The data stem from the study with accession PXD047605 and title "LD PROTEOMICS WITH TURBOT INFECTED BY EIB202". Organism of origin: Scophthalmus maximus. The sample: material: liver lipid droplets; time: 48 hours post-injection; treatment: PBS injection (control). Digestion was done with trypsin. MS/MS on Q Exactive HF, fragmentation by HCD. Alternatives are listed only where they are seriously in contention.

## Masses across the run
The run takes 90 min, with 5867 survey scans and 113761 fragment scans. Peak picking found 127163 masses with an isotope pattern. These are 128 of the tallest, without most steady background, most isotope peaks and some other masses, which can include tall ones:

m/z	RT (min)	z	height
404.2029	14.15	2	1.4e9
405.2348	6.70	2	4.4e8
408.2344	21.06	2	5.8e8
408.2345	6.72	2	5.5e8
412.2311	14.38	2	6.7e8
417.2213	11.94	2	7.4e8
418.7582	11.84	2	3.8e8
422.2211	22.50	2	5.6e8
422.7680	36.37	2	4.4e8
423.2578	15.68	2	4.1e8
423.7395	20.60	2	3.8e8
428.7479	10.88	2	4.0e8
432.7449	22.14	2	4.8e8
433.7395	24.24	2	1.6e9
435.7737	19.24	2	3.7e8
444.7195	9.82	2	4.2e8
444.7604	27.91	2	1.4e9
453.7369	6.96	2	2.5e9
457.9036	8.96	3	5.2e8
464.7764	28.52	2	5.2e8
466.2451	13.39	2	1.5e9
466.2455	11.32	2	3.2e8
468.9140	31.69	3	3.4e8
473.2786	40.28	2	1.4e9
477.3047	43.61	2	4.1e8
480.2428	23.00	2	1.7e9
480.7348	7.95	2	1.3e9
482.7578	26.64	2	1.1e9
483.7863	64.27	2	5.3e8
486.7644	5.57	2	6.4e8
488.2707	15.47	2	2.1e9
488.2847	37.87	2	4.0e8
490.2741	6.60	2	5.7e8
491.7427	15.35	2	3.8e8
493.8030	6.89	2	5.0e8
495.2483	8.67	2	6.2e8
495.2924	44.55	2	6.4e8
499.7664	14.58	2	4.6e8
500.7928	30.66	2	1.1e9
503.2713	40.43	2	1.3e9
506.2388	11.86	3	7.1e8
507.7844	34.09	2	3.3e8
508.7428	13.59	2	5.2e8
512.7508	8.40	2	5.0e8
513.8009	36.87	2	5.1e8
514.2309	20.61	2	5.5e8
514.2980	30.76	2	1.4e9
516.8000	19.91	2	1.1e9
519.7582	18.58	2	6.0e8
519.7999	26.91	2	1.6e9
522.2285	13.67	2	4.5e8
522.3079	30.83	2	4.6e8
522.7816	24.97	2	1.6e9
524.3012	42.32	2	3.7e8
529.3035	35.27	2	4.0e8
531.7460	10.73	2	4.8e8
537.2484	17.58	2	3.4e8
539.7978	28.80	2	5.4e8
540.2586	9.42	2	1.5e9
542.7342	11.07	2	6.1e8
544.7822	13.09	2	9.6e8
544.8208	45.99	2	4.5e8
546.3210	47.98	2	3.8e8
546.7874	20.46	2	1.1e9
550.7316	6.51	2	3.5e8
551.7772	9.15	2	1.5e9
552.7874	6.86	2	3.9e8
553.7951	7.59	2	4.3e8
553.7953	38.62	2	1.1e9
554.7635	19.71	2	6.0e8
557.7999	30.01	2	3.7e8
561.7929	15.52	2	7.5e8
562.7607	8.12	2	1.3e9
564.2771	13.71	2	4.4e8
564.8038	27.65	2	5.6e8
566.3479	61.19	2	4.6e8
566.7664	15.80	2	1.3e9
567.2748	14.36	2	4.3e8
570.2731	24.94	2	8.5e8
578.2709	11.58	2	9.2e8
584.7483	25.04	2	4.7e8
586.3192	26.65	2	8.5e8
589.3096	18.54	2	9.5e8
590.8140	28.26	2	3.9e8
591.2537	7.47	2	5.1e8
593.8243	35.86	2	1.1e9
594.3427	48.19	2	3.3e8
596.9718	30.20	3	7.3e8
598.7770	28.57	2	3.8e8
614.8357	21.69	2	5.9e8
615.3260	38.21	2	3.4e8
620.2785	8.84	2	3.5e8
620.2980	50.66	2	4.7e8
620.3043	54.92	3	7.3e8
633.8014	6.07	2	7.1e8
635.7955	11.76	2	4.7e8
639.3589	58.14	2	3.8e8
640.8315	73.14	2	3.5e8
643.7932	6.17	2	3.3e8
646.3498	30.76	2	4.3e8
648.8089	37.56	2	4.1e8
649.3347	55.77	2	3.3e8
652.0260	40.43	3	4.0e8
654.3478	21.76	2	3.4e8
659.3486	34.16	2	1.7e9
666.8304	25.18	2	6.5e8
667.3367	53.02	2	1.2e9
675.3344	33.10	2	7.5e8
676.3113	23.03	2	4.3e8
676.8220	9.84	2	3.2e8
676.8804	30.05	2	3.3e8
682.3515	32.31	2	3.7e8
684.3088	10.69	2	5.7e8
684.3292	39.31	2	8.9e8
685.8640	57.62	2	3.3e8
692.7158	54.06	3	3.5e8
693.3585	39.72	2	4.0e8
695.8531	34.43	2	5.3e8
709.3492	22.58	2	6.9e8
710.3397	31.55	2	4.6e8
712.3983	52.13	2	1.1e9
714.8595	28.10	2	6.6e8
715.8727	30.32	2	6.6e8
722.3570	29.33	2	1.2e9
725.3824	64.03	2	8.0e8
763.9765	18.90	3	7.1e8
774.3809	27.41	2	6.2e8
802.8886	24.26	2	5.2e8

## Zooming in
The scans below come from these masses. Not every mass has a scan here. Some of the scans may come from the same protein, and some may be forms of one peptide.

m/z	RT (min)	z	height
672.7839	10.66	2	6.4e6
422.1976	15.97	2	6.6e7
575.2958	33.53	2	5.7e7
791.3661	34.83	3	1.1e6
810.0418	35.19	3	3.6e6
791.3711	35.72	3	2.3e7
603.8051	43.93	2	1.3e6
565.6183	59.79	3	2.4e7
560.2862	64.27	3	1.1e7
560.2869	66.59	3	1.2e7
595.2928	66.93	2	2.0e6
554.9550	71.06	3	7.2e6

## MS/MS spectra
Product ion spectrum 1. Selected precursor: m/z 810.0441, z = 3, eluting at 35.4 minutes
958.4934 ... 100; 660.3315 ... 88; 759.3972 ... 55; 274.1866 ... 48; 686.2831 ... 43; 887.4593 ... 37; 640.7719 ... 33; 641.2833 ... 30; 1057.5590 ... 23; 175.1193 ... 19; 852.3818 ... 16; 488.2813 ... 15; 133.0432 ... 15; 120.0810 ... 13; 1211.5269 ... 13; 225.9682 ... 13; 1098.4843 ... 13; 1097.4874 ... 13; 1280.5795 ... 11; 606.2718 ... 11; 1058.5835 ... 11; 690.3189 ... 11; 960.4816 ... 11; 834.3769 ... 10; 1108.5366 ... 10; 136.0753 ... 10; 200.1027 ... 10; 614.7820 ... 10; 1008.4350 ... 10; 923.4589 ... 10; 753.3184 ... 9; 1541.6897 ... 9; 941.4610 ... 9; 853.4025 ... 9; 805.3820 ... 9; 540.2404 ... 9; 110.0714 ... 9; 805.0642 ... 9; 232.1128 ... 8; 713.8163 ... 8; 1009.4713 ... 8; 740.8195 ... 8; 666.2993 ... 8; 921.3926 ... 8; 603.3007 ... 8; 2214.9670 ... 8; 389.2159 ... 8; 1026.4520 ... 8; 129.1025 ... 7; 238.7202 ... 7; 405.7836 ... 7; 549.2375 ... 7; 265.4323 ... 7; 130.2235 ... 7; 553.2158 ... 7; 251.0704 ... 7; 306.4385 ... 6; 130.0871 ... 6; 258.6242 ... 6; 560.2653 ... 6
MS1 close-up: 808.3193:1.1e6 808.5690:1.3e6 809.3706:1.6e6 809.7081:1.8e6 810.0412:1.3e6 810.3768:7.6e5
Annotation:
  175.1193 y1 +R
  274.1866 y2 +V
  389.2159 y3 +D
  488.2813 y4 +V
  603.3007 y5 +D
  660.3315 y6 +G
  759.3972 y7 +V
  887.4593 y8 +Q
  958.4934 y9 +A
  1057.5590 y10 +V
  753.3184 b7
  852.3818 b8 +V
  1026.4520 b10 +SS
  1097.4874 b11 +A
  549.2375 b11²⁺
  1211.5269 b12 +N
  606.2718 b12²⁺
  686.2831 b13²⁺ +C(cam)
  1541.6897 b15 +VA
  941.4610 y9-NH3
  834.3769 b8-H2O
  921.3926 b9-H2O
  1008.4350 b10-H2O
  540.2404 b11-H2O²⁺
  200.1027 internal AQ
  110.0714 immonium H
  133.0432 immonium C(cam)
  1098.4843 b11 iso1
Candidate: DADGH(cam)LSVSSANC(cam)VAQVGDVDVR, probability 45% or (cam)-DADGHLSVSSANC(cam)VAQVGDVDVR, probability 10% or DAD(cam)GHLSVSSANC(cam)VAQVGDVDVR, probability 5% or D(cam)ADGHLSVSSANC(cam)VAQVGDVDVR, probability 5%
From: Bactericidal permeability-increasing protein (bpifcl, A0A8D3AWD3), if the peptide is right

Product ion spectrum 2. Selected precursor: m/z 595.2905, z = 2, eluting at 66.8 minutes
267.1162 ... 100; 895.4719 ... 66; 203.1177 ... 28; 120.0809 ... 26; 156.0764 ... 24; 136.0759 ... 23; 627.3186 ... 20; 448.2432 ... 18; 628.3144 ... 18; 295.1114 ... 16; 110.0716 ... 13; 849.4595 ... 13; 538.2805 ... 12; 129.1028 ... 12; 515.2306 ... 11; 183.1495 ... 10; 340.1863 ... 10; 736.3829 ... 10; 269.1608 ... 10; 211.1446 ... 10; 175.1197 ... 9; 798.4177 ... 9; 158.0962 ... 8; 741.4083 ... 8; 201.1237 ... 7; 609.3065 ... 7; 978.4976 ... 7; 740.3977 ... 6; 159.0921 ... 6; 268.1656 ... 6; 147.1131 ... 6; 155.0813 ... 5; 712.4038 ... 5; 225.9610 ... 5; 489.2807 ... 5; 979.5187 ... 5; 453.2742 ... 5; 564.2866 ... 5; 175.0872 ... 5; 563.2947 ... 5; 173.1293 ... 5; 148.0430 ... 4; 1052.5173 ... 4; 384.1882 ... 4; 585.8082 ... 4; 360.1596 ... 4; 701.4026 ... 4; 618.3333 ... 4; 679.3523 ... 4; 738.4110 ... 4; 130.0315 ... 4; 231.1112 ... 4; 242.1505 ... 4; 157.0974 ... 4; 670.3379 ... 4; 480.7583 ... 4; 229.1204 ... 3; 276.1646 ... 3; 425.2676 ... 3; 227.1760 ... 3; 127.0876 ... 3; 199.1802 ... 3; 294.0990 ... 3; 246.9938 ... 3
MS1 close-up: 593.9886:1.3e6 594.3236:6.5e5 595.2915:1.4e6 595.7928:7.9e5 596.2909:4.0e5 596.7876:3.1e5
Annotation:
  156.0764 y1 +H
  269.1608 y2 +L
  384.1882 y3 +D
  515.2306 y4 +M
  628.3144 y5 +L
  798.4177 y7 +GL
  895.4719 y8 +P
  448.2432 y8²⁺
  295.1114 b2 +M(ox)F
  231.1112 b2-CH4SO
  267.1162 a2
  563.2947 precursor-CH4SO²⁺
  127.0876 internal PG-CO
  155.0813 internal PG
  199.1802 internal LL-CO
  201.1237 internal DL-CO
  227.1760 internal LL
  229.1204 internal DL
  268.1656 internal PGL
  360.1596 internal LMD
  627.3186 internal PGLLMD
  110.0716 immonium H
  120.0809 immonium F
Candidate: M(ox)FPGLLMDLH, probability 99%
From: Bactericidal permeability-increasing protein (bpifcl, A0A8D3AWD3)

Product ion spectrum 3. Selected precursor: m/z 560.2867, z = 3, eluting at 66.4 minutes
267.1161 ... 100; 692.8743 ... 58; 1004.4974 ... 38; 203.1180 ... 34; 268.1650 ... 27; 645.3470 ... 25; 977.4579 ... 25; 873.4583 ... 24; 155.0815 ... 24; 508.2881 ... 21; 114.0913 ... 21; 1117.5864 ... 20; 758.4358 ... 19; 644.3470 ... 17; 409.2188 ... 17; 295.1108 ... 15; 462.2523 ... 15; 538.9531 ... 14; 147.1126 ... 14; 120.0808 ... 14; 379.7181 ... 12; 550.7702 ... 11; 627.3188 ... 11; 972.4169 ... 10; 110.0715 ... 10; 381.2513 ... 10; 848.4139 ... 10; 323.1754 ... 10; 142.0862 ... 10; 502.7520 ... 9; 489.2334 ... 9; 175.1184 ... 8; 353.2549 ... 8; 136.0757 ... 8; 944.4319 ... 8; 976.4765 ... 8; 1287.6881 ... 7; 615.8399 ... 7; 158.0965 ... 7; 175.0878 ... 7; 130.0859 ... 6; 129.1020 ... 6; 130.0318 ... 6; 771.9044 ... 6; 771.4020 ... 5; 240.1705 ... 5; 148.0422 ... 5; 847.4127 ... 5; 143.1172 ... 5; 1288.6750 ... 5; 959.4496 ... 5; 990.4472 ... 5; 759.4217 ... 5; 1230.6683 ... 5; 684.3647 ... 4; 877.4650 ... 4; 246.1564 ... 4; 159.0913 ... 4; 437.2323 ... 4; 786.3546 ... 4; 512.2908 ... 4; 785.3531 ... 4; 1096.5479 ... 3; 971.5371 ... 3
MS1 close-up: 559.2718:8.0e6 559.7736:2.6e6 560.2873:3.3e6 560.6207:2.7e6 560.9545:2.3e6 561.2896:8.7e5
Relative to scan 2, this peptide measures about 489.27 Da heavier. Recurring here: that scan's b2. Moved by the same mass: scan 2's y1 to 645.3470 (y5 here), y2 to 758.4358 (y6 here), y3 to 873.4583 (y7 here), y4 to 1004.4974 (y8 here), y5 to 1117.5864 (y9 here).
Annotation:
  175.1184 y1 +R
  246.1564 y2 +A
  409.2188 y3 +Y
  508.2881 y4 +V
  645.3470 y5 +H
  323.1754 y5²⁺
  758.4358 y6 +L
  379.7181 y6²⁺
  873.4583 y7 +D
  437.2323 y7²⁺
  1004.4974 y8 +M
  502.7520 y8²⁺
  1117.5864 y9 +L
  1230.6683 y10 +L
  615.8399 y10²⁺
  1287.6881 y11 +G
  644.3470 y11²⁺
  692.8743 y12²⁺ +P
  462.2523 y12³⁺
  295.1108 b2 +M(ox)F
  684.3647 y12-NH3²⁺
  267.1161 a2
  538.9531 precursor-CH4SO³⁺
  155.0815 internal PG
  268.1650 internal PGL
  381.2513 internal PGLL
  512.2908 internal PGLLM
  627.3188 internal PGLLMD
  110.0715 immonium H
  120.0808 immonium F
  136.0757 immonium Y
Candidate: M(ox)FPGLLMDLHVYAR, probability 99%
From: Bactericidal permeability-increasing protein (bpifcl, A0A8D3AWD3)

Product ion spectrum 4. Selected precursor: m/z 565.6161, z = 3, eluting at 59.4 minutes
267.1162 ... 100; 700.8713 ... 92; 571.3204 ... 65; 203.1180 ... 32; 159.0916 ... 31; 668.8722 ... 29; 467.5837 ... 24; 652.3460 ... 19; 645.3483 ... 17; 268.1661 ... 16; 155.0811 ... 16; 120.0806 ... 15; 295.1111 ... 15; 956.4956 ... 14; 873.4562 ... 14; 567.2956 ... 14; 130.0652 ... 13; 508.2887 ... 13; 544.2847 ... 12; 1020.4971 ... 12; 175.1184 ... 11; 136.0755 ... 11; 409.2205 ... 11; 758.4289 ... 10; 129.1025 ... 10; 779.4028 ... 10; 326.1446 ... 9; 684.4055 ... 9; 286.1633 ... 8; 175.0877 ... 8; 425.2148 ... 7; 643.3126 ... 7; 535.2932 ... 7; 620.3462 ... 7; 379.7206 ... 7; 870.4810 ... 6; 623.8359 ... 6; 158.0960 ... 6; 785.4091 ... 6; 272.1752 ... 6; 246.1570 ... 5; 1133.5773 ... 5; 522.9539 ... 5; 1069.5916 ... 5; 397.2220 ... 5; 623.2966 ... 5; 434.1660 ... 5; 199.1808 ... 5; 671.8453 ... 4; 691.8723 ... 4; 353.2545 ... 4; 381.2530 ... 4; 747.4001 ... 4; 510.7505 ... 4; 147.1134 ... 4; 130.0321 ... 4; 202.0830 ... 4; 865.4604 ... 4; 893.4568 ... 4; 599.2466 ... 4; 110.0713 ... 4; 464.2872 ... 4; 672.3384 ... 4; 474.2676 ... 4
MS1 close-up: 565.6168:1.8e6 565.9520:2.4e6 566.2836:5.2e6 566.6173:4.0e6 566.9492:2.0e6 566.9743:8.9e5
Relative to scan 3, this peptide measures about 15.99 Da heavier. The peaks in common include scan 3's y1, y2, y3, y4, y5, y6, y6²⁺ and y7. Moved by the same mass, divided by the ion's charge: scan 3's y8 to 1020.4971, y8²⁺ to 510.7505, y9 to 1133.5773, y10²⁺ to 623.8359, y11²⁺ to 652.3460.
Annotation:
  175.1184 y1 +R
  246.1570 y2 +A
  409.2205 y3 +Y
  508.2887 y4 +V
  645.3483 y5 +H
  758.4289 y6 +L
  379.7206 y6²⁺
  873.4562 y7 +D
  1020.4971 y8 +M(ox)
  510.7505 y8²⁺
  1133.5773 y9 +L
  567.2956 y9²⁺
  623.8359 y10²⁺ +L
  652.3460 y11²⁺ +G
  700.8713 y12²⁺ +P
  467.5837 y12³⁺
  295.1111 b2 +M(ox)F
  956.4956 y8-CH4SO
  535.2932 y9-CH4SO²⁺
  620.3462 y11-CH4SO²⁺
  668.8722 y12-CH4SO²⁺
  691.8723 y12-H2O²⁺
  267.1162 a2
  544.2847 precursor-CH4SO³⁺
  155.0811 internal PG
  268.1661 internal PGL
  381.2530 internal PGLL
  643.3126 internal PGLLM(ox)D
  110.0713 immonium H
  120.0806 immonium F
  136.0755 immonium Y
Candidate: M(ox)FPGLLM(ox)DLHVYAR, probability 99%
From: Bactericidal permeability-increasing protein (bpifcl, A0A8D3AWD3)
Looks chimeric with: NSSYFVEWIPNNVK (3+), giving y1 147.1134, b2 202.0830, y4 474.2676, y5 571.3204, b5 599.2466, y6 684.4055, y7 870.4810

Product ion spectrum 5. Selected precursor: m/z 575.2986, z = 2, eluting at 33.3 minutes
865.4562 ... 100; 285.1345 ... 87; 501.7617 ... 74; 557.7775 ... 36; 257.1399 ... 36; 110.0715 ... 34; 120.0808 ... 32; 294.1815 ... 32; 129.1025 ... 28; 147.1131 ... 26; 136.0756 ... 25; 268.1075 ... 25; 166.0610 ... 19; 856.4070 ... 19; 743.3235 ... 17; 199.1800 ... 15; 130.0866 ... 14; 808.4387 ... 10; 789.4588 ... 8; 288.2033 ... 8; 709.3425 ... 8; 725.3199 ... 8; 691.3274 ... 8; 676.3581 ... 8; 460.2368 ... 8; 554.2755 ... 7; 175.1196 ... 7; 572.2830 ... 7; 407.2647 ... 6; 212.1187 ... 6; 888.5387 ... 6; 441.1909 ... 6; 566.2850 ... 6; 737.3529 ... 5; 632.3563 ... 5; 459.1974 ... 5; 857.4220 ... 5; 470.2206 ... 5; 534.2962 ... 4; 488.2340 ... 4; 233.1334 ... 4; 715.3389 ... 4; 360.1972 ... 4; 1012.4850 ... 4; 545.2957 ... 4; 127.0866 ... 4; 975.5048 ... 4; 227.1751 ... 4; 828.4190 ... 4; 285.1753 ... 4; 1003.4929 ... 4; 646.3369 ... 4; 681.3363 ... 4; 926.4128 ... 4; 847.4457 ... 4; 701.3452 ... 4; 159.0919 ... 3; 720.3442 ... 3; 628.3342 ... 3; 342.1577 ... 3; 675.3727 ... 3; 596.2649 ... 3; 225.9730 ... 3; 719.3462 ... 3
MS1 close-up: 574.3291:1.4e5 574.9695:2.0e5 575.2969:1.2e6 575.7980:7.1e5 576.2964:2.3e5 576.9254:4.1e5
Annotation:
  147.1131 y1 +K
  294.1815 y2 +F
  407.2647 y3 +I
  808.4387 y7
  865.4562 y8 +G
  501.7617 y9²⁺ +H
  285.1345 b2 +FH
  342.1577 b3 +G
  470.2206 b5 +GA
  743.3235 b7 +SW
  856.4070 b8 +I
  1003.4929 b9 +F
  129.1025 y1-H2O
  130.0866 y1-NH3
  847.4457 y8-H2O
  725.3199 b7-H2O
  257.1399 a2
  828.4190 a8
  566.2850 precursor-H2O²⁺
  110.0715 immonium H
  120.0808 immonium F
  159.0919 immonium W
Candidate: FHGGASWIFK, probability 99%
From: Bactericidal permeability-increasing protein (bpifcl, A0A8D3AWD3)

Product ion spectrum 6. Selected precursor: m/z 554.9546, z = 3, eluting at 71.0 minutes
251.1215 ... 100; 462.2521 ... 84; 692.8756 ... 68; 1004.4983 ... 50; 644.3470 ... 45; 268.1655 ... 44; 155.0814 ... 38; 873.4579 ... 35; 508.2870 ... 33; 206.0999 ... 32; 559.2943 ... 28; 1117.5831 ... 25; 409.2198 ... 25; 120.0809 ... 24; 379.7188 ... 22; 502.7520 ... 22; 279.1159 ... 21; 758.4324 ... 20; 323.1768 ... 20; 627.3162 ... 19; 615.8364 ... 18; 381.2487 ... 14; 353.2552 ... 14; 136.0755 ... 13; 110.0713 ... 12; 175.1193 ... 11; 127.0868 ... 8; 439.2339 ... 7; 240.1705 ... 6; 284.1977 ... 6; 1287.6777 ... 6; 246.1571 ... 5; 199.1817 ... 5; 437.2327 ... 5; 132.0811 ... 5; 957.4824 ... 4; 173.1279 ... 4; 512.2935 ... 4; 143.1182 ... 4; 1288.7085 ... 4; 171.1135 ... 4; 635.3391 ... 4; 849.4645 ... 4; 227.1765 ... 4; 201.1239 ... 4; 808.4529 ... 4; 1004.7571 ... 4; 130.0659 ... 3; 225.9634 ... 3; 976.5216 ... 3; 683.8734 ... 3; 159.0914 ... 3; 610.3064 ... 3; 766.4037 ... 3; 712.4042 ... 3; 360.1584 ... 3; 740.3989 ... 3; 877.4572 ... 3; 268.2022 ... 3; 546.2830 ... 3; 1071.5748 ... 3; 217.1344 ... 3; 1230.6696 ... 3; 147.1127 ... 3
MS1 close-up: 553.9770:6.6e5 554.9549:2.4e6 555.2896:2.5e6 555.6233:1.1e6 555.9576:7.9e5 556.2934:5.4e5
Relative to scan 3, the neutral mass is about 16.00 Da lighter. Recurring here: that scan's y8²⁺, y9, y10, y10²⁺, y11, y11²⁺, y12²⁺ and y12³⁺. Moved by the same mass: that scan's b2 to 279.1159.
Annotation:
  175.1193 y1 +R
  246.1571 y2 +A
  409.2198 y3 +Y
  508.2870 y4 +V
  323.1768 y5²⁺ +H
  758.4324 y6 +L
  379.7188 y6²⁺
  873.4579 y7 +D
  437.2327 y7²⁺
  1004.4983 y8 +M
  502.7520 y8²⁺
  1117.5831 y9 +L
  559.2943 y9²⁺
  1230.6696 y10 +L
  615.8364 y10²⁺
  1287.6777 y11 +G
  644.3470 y11²⁺
  692.8756 y12²⁺ +P
  462.2521 y12³⁺
  766.4037 y13²⁺ +F
  279.1159 b2 +MF
  635.3391 y11-H2O²⁺
  683.8734 y12-H2O²⁺
  251.1215 a2
  127.0868 internal PG-CO
  143.1182 internal GL-CO
  155.0814 internal PG
  171.1135 internal GL
  199.1817 internal LL-CO
  227.1765 internal LL
  268.1655 internal PGL
  284.1977 internal GLL
  360.1584 internal LMD
  381.2487 internal PGLL
  512.2935 internal PGLLM
  627.3162 internal PGLLMD
  110.0713 immonium H
  120.0809 immonium F
  136.0755 immonium Y
Candidate: MFPGLLMDLHVYAR, probability 99%
From: Bactericidal permeability-increasing protein (bpifcl, A0A8D3AWD3)

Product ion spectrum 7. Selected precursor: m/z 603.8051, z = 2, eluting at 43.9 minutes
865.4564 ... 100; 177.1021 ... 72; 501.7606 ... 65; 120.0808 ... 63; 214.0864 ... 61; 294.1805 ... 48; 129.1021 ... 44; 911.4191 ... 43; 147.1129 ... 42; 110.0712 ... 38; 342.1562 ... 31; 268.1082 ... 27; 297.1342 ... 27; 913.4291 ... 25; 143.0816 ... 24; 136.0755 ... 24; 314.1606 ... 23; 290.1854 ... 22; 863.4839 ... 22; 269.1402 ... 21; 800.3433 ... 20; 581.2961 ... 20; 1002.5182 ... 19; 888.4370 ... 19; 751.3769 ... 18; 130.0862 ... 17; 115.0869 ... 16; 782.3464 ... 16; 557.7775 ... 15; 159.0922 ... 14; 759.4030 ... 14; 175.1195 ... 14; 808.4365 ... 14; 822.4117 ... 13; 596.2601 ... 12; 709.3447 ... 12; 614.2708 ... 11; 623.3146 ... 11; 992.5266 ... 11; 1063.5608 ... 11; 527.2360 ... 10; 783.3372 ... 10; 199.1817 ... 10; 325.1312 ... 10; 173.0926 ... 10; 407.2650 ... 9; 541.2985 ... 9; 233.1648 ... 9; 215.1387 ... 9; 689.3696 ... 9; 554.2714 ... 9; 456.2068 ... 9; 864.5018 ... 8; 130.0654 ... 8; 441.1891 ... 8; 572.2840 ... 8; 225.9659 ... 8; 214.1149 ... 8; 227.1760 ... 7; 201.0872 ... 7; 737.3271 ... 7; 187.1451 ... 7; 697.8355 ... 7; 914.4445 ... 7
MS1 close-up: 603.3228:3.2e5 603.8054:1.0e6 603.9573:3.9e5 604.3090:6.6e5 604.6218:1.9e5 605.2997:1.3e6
Compared with scan 5, this peptide measures about 57.01 Da heavier. The peaks in common include that scan's y1, y2, y3, y7, y8 and y9²⁺. Shifted by that mass: that scan's b2 to 342.1562, b5 to 527.2360, b7 to 800.3433, b8 to 913.4291.
Annotation:
  147.1129 y1 +K
  294.1805 y2 +F
  407.2650 y3 +I
  808.4365 y7
  865.4564 y8 +G
  1002.5182 y9 +H
  501.7606 y9²⁺
  342.1562 b2 +(cam)-FH
  527.2360 b5 +GGA
  614.2708 b6 +S
  800.3433 b7 +W
  913.4291 b8 +I
  129.1021 y1-H2O
  130.0862 y1-NH3
  596.2601 b6-H2O
  782.3464 b7-H2O
  177.1021 a1
  314.1606 a2
  110.0712 immonium H
  120.0808 immonium F
  159.0922 immonium W
Candidate: (cam)-FHGGASWIFK, probability 80%
From: Bactericidal permeability-increasing protein (bpifcl, A0A8D3AWD3), if the peptide is right

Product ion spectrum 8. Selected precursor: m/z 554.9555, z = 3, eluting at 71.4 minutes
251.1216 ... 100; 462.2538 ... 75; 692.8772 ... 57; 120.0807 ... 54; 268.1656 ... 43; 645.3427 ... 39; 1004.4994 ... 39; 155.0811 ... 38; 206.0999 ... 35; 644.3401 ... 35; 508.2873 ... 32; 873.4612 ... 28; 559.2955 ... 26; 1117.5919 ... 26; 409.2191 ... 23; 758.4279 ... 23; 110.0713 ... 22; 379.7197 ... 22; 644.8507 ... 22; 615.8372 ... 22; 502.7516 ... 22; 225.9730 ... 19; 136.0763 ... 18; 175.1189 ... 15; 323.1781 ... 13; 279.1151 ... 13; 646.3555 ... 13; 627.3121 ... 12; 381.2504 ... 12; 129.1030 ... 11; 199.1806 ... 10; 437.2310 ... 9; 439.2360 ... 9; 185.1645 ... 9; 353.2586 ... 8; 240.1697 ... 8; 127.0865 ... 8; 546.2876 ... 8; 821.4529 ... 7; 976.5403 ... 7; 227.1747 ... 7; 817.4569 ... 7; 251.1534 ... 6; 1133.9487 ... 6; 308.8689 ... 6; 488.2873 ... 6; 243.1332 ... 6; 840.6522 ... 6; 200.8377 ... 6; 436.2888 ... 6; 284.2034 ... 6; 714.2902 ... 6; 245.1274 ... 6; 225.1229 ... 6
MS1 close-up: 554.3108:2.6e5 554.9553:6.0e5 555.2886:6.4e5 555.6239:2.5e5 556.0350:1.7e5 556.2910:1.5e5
The same precursor as scan 6 and at about the same time. The peaks in common include that scan's y8, y8²⁺, y9, y9²⁺, y10²⁺, y11²⁺, y12²⁺ and y12³⁺.
Annotation:
  175.1189 y1 +R
  409.2191 y3 +YA
  508.2873 y4 +V
  645.3427 y5 +H
  323.1781 y5²⁺
  758.4279 y6 +L
  379.7197 y6²⁺
  873.4612 y7 +D
  437.2310 y7²⁺
  1004.4994 y8 +M
  502.7516 y8²⁺
  1117.5919 y9 +L
  559.2955 y9²⁺
  615.8372 y10²⁺ +L
  644.3401 y11²⁺ +G
  692.8772 y12²⁺ +P
  462.2538 y12³⁺
  279.1151 b2 +MF
  251.1216 a2
  127.0865 internal PG-CO
  155.0811 internal PG
  199.1806 internal LL-CO
  227.1747 internal LL
  245.1274 internal FP
  268.1656 internal PGL
  381.2504 internal PGLL
  627.3121 internal PGLLMD
  110.0713 immonium H
  120.0807 immonium F
  136.0763 immonium Y
Candidate: MFPGLLMDLHVYAR, probability 99%
From: Bactericidal permeability-increasing protein (bpifcl, A0A8D3AWD3)

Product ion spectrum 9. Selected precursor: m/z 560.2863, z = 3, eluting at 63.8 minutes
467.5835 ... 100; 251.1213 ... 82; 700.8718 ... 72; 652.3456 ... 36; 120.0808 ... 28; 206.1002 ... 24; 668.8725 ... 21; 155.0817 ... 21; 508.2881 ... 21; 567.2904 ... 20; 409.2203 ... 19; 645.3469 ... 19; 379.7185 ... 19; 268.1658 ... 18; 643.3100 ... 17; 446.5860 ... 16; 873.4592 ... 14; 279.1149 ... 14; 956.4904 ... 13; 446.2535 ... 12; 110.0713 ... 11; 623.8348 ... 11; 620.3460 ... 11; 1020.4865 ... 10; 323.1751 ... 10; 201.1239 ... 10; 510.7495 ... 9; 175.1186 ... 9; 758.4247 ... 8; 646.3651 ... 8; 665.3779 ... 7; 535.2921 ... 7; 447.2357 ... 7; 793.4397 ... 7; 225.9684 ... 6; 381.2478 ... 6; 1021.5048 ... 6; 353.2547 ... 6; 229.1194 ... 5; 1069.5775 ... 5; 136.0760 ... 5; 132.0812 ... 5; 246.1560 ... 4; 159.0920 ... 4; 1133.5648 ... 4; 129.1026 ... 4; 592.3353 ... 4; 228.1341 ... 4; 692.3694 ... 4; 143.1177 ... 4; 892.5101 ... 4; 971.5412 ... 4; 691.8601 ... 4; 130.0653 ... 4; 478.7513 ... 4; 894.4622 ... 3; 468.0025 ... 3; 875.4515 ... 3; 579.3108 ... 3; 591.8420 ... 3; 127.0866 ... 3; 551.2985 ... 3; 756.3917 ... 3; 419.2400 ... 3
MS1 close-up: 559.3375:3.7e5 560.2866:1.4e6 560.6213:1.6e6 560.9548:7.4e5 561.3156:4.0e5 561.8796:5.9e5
The same precursor as scan 3, but 3 min earlier. A modification may sit on another residue here, which would move the fragments between the two sites. Shared peaks include that scan's y2, y3, y4, y5, y5²⁺, y6, y6²⁺ and y7.
Annotation:
  175.1186 y1 +R
  246.1560 y2 +A
  409.2203 y3 +Y
  508.2881 y4 +V
  645.3469 y5 +H
  323.1751 y5²⁺
  758.4247 y6 +L
  379.7185 y6²⁺
  873.4592 y7 +D
  1020.4865 y8 +M(ox)
  510.7495 y8²⁺
  1133.5648 y9 +L
  567.2904 y9²⁺
  623.8348 y10²⁺ +L
  652.3456 y11²⁺ +G
  700.8718 y12²⁺ +P
  467.5835 y12³⁺
  279.1149 b2 +MF
  956.4904 y8-CH4SO
  478.7513 y8-CH4SO²⁺
  1069.5775 y9-CH4SO
  535.2921 y9-CH4SO²⁺
  620.3460 y11-CH4SO²⁺
  668.8725 y12-CH4SO²⁺
  691.8601 y12-H2O²⁺
  251.1213 a2
  127.0866 internal PG-CO
  155.0817 internal PG
  201.1239 internal DL-CO
  229.1194 internal DL
  268.1658 internal PGL
  381.2478 internal PGLL
  643.3100 internal PGLLM(ox)D
  110.0713 immonium H
  120.0808 immonium F
  136.0760 immonium Y
Candidate: MFPGLLM(ox)DLHVYAR, probability 99%
From: Bactericidal permeability-increasing protein (bpifcl, A0A8D3AWD3)

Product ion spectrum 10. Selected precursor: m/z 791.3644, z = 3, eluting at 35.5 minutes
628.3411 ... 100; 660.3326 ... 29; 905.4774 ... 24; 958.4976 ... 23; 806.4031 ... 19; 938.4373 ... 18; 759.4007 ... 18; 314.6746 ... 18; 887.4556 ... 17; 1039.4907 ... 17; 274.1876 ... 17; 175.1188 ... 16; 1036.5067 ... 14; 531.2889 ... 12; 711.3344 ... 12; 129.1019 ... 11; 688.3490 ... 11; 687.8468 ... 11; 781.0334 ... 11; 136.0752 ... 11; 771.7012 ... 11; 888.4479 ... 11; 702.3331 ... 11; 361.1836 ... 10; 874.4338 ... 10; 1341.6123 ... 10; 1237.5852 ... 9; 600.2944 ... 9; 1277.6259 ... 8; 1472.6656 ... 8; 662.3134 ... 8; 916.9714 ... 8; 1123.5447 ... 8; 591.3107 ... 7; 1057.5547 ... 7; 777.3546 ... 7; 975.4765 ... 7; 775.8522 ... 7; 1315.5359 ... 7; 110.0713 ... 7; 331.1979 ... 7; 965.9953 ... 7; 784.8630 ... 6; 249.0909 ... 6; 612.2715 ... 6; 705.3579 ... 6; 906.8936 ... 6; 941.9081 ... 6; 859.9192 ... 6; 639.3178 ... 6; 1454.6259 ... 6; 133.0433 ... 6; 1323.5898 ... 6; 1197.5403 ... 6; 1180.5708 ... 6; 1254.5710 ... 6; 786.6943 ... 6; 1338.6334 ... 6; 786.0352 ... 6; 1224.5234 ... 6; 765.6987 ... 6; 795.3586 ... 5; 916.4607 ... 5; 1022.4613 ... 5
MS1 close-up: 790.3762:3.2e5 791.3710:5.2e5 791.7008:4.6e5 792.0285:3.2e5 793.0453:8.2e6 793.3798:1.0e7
Annotation:
  175.1188 y1 +R
  274.1876 y2 +V
  660.3326 y6
  759.4007 y7 +V
  887.4556 y8 +Q
  958.4976 y9 +A
  1057.5547 y10 +V
  702.3331 y13²⁺ +AN(deam)C(cam)
  795.3586 b8
  1315.5359 b13
  600.2944 y11-H2O²⁺
  1472.6656 y14-H2O
  777.3546 b8-H2O
  1022.4613 b11-H2O
  110.0713 immonium H
  133.0433 immonium C(cam)
Candidate: DADGHLSVSSAN(deam)C(cam)VAQVGDVDVR, probability 85%
From: Bactericidal permeability-increasing protein (bpifcl, A0A8D3AWD3)

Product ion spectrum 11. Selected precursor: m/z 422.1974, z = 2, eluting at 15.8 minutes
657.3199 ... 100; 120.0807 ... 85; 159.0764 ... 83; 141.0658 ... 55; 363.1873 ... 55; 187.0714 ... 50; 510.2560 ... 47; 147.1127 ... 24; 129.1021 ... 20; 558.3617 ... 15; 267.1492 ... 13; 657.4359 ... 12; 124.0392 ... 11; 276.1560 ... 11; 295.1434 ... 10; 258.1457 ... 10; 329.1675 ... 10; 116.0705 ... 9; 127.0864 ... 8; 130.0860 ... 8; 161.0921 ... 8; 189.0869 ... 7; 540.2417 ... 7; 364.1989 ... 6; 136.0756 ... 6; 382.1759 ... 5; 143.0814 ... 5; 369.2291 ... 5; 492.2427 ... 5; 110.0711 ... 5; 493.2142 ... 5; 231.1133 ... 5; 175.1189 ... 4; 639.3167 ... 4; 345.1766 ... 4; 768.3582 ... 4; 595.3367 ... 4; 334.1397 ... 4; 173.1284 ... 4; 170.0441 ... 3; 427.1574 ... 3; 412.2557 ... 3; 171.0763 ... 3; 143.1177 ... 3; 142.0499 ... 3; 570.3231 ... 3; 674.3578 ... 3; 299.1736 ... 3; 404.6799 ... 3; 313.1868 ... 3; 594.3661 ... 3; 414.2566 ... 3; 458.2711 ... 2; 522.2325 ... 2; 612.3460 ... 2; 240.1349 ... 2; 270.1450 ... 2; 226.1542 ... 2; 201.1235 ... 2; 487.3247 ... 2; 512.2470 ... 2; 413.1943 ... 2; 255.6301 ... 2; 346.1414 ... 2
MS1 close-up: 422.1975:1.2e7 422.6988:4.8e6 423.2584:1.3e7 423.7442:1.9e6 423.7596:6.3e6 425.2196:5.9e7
Annotation:
  147.1127 y1 +K
  276.1560 y2 +E
  363.1873 y3 +S
  510.2560 y4 +F
  255.6301 y4²⁺
  657.3199 y5 +F
  329.1675 y5²⁺
  187.0714 b2 +GE
  334.1397 b3 +F
  129.1021 y1-H2O
  130.0860 y1-NH3
  258.1457 y2-H2O
  345.1766 y3-H2O
  492.2427 y4-H2O
  639.3167 y5-H2O
  768.3582 y6-H2O
  159.0764 a2
  413.1943 precursor-H2O²⁺
  267.1492 internal FF-CO
  295.1434 internal FF
  382.1759 internal FFS
  120.0807 immonium F
Candidate: GEFFSEK, probability 80%
From: Bactericidal permeability-increasing protein (bpifcl, A0A8D3AWD3), if the peptide is right

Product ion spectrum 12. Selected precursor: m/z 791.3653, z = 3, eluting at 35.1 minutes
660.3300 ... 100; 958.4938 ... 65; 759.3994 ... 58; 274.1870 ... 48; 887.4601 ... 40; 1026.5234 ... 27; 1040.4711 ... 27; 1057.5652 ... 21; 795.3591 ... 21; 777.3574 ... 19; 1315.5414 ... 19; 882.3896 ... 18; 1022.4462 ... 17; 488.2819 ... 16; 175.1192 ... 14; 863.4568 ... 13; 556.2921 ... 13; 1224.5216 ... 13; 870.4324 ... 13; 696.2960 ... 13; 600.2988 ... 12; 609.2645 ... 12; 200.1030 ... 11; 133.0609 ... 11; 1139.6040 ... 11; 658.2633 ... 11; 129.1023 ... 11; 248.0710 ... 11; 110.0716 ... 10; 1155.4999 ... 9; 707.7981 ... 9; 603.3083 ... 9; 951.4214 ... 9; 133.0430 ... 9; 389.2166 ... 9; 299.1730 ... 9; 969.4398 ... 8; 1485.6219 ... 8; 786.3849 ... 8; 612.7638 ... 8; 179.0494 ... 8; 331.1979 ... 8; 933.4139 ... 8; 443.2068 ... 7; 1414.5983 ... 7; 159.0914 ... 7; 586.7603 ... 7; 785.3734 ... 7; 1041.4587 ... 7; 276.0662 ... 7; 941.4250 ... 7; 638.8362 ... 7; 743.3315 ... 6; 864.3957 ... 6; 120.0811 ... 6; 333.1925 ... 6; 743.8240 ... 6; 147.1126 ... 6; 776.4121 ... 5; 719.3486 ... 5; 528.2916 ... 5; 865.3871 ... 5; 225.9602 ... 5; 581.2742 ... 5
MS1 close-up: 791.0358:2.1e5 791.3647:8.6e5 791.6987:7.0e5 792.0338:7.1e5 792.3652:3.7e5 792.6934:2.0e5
Same precursor as scan 10 and at about the same time. Shared peaks include scan 10's b13, y1, y2, y6, y7, y8, y9 and y10.
Annotation:
  175.1192 y1 +R
  274.1870 y2 +V
  389.2166 y3 +D
  488.2819 y4 +V
  603.3083 y5 +D
  660.3300 y6 +G
  759.3994 y7 +V
  887.4601 y8 +Q
  958.4938 y9 +A
  1057.5652 y10 +V
  609.2645 b6
  696.2960 b7 +S
  795.3591 b8 +V
  882.3896 b9 +S
  969.4398 b10 +S
  1040.4711 b11 +A
  1155.4999 b12 +N(deam)
  1315.5414 b13 +C(cam)
  658.2633 b13²⁺
  1414.5983 b14 +V
  707.7981 b14²⁺
  1485.6219 b15 +A
  743.3315 b15²⁺
  870.4324 y8-NH3
  600.2988 y11-H2O²⁺
  777.3574 b8-H2O
  864.3957 b9-H2O
  951.4214 b10-H2O
  1022.4462 b11-H2O
  1041.4587 b21-NH3²⁺
  785.3734 precursor-H2O³⁺
  200.1030 internal AQ
  248.0710 internal N(deam)C(cam)-CO
  276.0662 internal N(deam)C(cam)
  299.1730 internal VAQ
  110.0716 immonium H
  133.0430 immonium C(cam)
Candidate: DADGHLSVSSAN(deam)C(cam)VAQVGDVDVR, probability 98%
From: Bactericidal permeability-increasing protein (bpifcl, A0A8D3AWD3)

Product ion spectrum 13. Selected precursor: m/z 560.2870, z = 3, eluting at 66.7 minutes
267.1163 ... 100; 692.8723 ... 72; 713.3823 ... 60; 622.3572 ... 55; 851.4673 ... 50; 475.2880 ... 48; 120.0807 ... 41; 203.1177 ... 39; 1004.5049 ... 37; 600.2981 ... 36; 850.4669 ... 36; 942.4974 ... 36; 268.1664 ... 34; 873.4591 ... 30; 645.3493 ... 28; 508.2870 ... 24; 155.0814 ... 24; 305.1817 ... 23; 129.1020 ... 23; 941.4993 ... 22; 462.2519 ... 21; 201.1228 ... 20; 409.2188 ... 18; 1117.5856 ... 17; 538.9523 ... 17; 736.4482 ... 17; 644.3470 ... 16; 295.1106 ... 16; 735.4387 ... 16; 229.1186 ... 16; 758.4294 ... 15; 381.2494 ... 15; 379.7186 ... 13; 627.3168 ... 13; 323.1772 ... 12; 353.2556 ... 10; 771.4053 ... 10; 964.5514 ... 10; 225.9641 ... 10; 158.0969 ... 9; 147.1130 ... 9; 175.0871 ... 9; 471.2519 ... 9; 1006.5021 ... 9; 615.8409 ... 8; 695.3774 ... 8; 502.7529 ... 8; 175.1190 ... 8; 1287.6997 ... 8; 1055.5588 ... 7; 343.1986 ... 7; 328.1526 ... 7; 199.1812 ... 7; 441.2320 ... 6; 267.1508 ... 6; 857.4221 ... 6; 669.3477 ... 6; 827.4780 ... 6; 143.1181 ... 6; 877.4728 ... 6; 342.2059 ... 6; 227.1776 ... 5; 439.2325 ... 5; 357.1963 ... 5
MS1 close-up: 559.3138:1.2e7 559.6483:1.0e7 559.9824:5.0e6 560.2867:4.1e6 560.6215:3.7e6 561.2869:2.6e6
The same precursor as scan 3 and at about the same time. Shared peaks include that scan's y8, y8²⁺, y9, y10²⁺, y11, y11²⁺, y12²⁺ and y12³⁺.
Annotation:
  175.1190 y1 +R
  409.2188 y3 +YA
  508.2870 y4 +V
  645.3493 y5 +H
  323.1772 y5²⁺
  758.4294 y6 +L
  379.7186 y6²⁺
  873.4591 y7 +D
  1004.5049 y8 +M
  502.7529 y8²⁺
  1117.5856 y9 +L
  615.8409 y10²⁺ +L
  1287.6997 y11 +G
  644.3470 y11²⁺
  692.8723 y12²⁺ +P
  462.2519 y12³⁺
  295.1106 b2 +M(ox)F
  857.4221 b8-CH4SO
  267.1163 a2
  538.9523 precursor-CH4SO³⁺
  268.1664 internal PGL
  381.2494 internal PGLL
  627.3168 internal PGLLMD
  120.0807 immonium F
Candidate: M(ox)FPGLLMDLHVYAR, probability 99%
From: Bactericidal permeability-increasing protein (bpifcl, A0A8D3AWD3)
Looks chimeric with: SGKPTELLDLFGISAK (3+), giving y1 147.1130, y3 305.1817, y5 475.2880, b6 600.2981, y6 622.3572, b7 713.3823, y7 735.4387, y8 850.4669, b9 941.4993

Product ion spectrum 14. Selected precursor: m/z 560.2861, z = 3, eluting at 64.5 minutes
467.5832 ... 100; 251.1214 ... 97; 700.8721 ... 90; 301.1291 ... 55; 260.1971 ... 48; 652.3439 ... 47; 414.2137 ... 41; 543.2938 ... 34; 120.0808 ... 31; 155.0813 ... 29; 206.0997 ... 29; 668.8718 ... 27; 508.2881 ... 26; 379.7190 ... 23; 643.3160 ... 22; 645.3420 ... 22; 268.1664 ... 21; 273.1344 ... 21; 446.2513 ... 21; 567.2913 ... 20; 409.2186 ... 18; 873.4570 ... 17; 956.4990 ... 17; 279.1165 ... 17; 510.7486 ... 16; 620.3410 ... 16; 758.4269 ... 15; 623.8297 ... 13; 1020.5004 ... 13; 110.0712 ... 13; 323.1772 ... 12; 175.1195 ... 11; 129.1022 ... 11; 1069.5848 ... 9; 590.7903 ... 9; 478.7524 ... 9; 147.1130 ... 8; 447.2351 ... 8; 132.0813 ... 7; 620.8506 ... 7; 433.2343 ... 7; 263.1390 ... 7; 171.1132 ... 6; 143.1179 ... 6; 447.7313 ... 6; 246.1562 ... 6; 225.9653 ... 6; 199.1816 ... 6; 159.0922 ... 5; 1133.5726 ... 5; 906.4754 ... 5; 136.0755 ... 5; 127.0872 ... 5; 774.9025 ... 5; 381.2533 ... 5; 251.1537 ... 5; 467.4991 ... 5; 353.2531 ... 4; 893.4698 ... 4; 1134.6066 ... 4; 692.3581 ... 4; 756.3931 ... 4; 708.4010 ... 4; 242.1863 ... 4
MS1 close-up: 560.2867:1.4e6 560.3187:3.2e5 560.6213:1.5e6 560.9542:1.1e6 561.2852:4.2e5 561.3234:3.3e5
Same precursor as scan 9. Shared peaks include scan 9's y8, y8²⁺, y9, y9²⁺, y10²⁺, y11²⁺, y12²⁺ and y12³⁺.
Annotation:
  175.1195 y1 +R
  246.1562 y2 +A
  409.2186 y3 +Y
  508.2881 y4 +V
  645.3420 y5 +H
  323.1772 y5²⁺
  758.4269 y6 +L
  379.7190 y6²⁺
  873.4570 y7 +D
  1020.5004 y8 +M(ox)
  510.7486 y8²⁺
  1133.5726 y9 +L
  567.2913 y9²⁺
  623.8297 y10²⁺ +L
  652.3439 y11²⁺ +G
  700.8721 y12²⁺ +P
  467.5832 y12³⁺
  279.1165 b2 +MF
  956.4990 y8-CH4SO
  478.7524 y8-CH4SO²⁺
  1069.5848 y9-CH4SO
  620.3410 y11-CH4SO²⁺
  668.8718 y12-CH4SO²⁺
  692.3581 y12-NH3²⁺
  251.1214 a2
  127.0872 internal PG-CO
  143.1179 internal GL-CO
  155.0813 internal PG
  171.1132 internal GL
  263.1390 internal VY
  268.1664 internal PGL
  643.3160 internal PGLLM(ox)D
  110.0712 immonium H
  120.0808 immonium F
  136.0755 immonium Y
Candidate: MFPGLLM(ox)DLHVYAR, probability 99%
From: Bactericidal permeability-increasing protein (bpifcl, A0A8D3AWD3)

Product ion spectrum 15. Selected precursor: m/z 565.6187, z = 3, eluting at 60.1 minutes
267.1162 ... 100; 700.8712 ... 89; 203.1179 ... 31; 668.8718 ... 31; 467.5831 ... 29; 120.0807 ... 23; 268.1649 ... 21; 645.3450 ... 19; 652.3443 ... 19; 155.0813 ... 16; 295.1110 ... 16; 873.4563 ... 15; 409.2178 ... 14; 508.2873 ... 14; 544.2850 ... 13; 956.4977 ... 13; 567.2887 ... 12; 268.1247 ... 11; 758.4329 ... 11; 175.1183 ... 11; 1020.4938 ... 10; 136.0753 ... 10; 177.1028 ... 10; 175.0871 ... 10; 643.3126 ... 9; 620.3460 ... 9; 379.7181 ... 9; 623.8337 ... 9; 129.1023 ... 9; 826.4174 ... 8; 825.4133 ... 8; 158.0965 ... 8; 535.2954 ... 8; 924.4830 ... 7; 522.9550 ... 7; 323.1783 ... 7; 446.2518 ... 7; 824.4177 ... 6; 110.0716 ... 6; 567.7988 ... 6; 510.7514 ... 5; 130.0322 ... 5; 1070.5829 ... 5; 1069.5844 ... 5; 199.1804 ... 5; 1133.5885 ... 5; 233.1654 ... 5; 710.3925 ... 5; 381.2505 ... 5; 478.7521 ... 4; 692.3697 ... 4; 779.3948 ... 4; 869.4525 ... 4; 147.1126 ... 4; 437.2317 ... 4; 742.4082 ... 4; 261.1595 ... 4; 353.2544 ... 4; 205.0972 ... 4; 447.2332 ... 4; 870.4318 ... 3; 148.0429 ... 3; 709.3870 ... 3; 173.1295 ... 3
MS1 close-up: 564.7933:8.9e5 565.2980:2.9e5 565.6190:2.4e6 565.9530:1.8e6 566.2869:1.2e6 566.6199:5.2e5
Same precursor as scan 4. Recurring here: that scan's y8, y8²⁺, y9, y9²⁺, y10²⁺, y11²⁺, y12²⁺ and y12³⁺.
Annotation:
  175.1183 y1 +R
  409.2178 y3 +YA
  508.2873 y4 +V
  645.3450 y5 +H
  323.1783 y5²⁺
  758.4329 y6 +L
  379.7181 y6²⁺
  873.4563 y7 +D
  437.2317 y7²⁺
  1020.4938 y8 +M(ox)
  510.7514 y8²⁺
  1133.5885 y9 +L
  567.2887 y9²⁺
  623.8337 y10²⁺ +L
  652.3443 y11²⁺ +G
  700.8712 y12²⁺ +P
  467.5831 y12³⁺
  295.1110 b2 +M(ox)F
  956.4977 y8-CH4SO
  478.7521 y8-CH4SO²⁺
  1069.5844 y9-CH4SO
  535.2954 y9-CH4SO²⁺
  620.3460 y11-CH4SO²⁺
  668.8718 y12-CH4SO²⁺
  267.1162 a2
  544.2850 precursor-CH4SO³⁺
  155.0813 internal PG
  268.1649 internal PGL
  381.2505 internal PGLL
  643.3126 internal PGLLM(ox)D
  110.0716 immonium H
  120.0807 immonium F
  136.0753 immonium Y
  1070.5829 y9-CH4SO iso1
Candidate: M(ox)FPGLLM(ox)DLHVYAR, probability 99%
From: Bactericidal permeability-increasing protein (bpifcl, A0A8D3AWD3)

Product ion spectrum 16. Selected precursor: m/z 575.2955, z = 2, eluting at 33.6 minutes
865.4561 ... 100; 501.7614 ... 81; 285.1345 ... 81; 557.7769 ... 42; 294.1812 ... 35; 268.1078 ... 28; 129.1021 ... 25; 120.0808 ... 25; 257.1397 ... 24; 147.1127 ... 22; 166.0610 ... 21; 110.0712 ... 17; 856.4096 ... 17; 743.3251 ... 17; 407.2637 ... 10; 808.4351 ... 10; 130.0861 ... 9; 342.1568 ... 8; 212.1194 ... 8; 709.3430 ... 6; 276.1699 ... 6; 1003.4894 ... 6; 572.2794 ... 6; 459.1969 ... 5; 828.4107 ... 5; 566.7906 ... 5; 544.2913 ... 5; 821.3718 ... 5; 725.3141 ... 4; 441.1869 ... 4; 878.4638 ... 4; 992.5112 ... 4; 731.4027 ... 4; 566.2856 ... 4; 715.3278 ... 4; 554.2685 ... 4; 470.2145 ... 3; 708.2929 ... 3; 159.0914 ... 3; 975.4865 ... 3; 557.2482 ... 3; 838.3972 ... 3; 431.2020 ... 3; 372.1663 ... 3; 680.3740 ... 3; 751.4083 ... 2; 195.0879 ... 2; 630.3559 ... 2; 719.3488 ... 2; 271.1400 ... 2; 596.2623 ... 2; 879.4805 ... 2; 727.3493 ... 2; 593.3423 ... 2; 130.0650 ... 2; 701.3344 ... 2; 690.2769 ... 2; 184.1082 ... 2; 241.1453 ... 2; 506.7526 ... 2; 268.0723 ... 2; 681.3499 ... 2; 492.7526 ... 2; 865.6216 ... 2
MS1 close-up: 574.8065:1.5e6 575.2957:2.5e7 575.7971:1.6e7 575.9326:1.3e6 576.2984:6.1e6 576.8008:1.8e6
The same precursor as scan 5 and at about the same time. Recurring here: that scan's b7, b8, y1, y2, y3, y7, y8 and y9²⁺.
Annotation:
  147.1127 y1 +K
  294.1812 y2 +F
  407.2637 y3 +I
  593.3423 y4 +W
  680.3740 y5 +S
  751.4083 y6 +A
  808.4351 y7 +G
  865.4561 y8 +G
  501.7614 y9²⁺ +H
  285.1345 b2 +FH
  342.1568 b3 +G
  470.2145 b5 +GA
  557.2482 b6 +S
  743.3251 b7 +W
  372.1663 b7²⁺
  856.4096 b8 +I
  129.1021 y1-H2O
  130.0861 y1-NH3
  276.1699 y2-H2O
  492.7526 y9-H2O²⁺
  725.3141 b7-H2O
  838.3972 b8-H2O
  257.1397 a2
  715.3278 a7
  828.4107 a8
  566.2856 precursor-H2O²⁺
  195.0879 internal HG
  110.0712 immonium H
  120.0808 immonium F
  159.0914 immonium W
  566.7906 precursor-H2O²⁺ iso1
Candidate: FHGGASWIFK, probability 99%
From: Bactericidal permeability-increasing protein (bpifcl, A0A8D3AWD3)

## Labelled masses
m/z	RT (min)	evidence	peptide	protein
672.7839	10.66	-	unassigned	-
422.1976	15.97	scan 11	GEFFSEK (uncertain)	bpifcl, if the peptide is right
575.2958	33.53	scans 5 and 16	FHGGASWIFK	bpifcl
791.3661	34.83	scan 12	DADGHLSVSSAN(deam)C(cam)VAQVGDVDVR	bpifcl
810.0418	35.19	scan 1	DADGH(cam)LSVSSANC(cam)VAQVGDVDVR (only a guess)	bpifcl, if the peptide is right
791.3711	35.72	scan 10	DADGHLSVSSAN(deam)C(cam)VAQVGDVDVR	bpifcl
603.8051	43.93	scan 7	(cam)-FHGGASWIFK (uncertain)	bpifcl, if the peptide is right
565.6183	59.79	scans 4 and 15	M(ox)FPGLLM(ox)DLHVYAR	bpifcl
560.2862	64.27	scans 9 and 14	MFPGLLM(ox)DLHVYAR	bpifcl
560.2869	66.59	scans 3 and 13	M(ox)FPGLLMDLHVYAR	bpifcl
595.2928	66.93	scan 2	M(ox)FPGLLMDLH	bpifcl
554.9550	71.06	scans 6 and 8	MFPGLLMDLHVYAR	bpifcl

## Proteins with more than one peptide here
- Scans 2, 3, 4, 5, 6, 8, 9, 10, 12, 13, 14, 15 and 16: 4 peptides of Bactericidal permeability-increasing protein (bpifcl, A0A8D3AWD3). These scans cover residues 174-206 and 357-370 of its 514 residues. Scans 1, 7 and 11 may belong here too.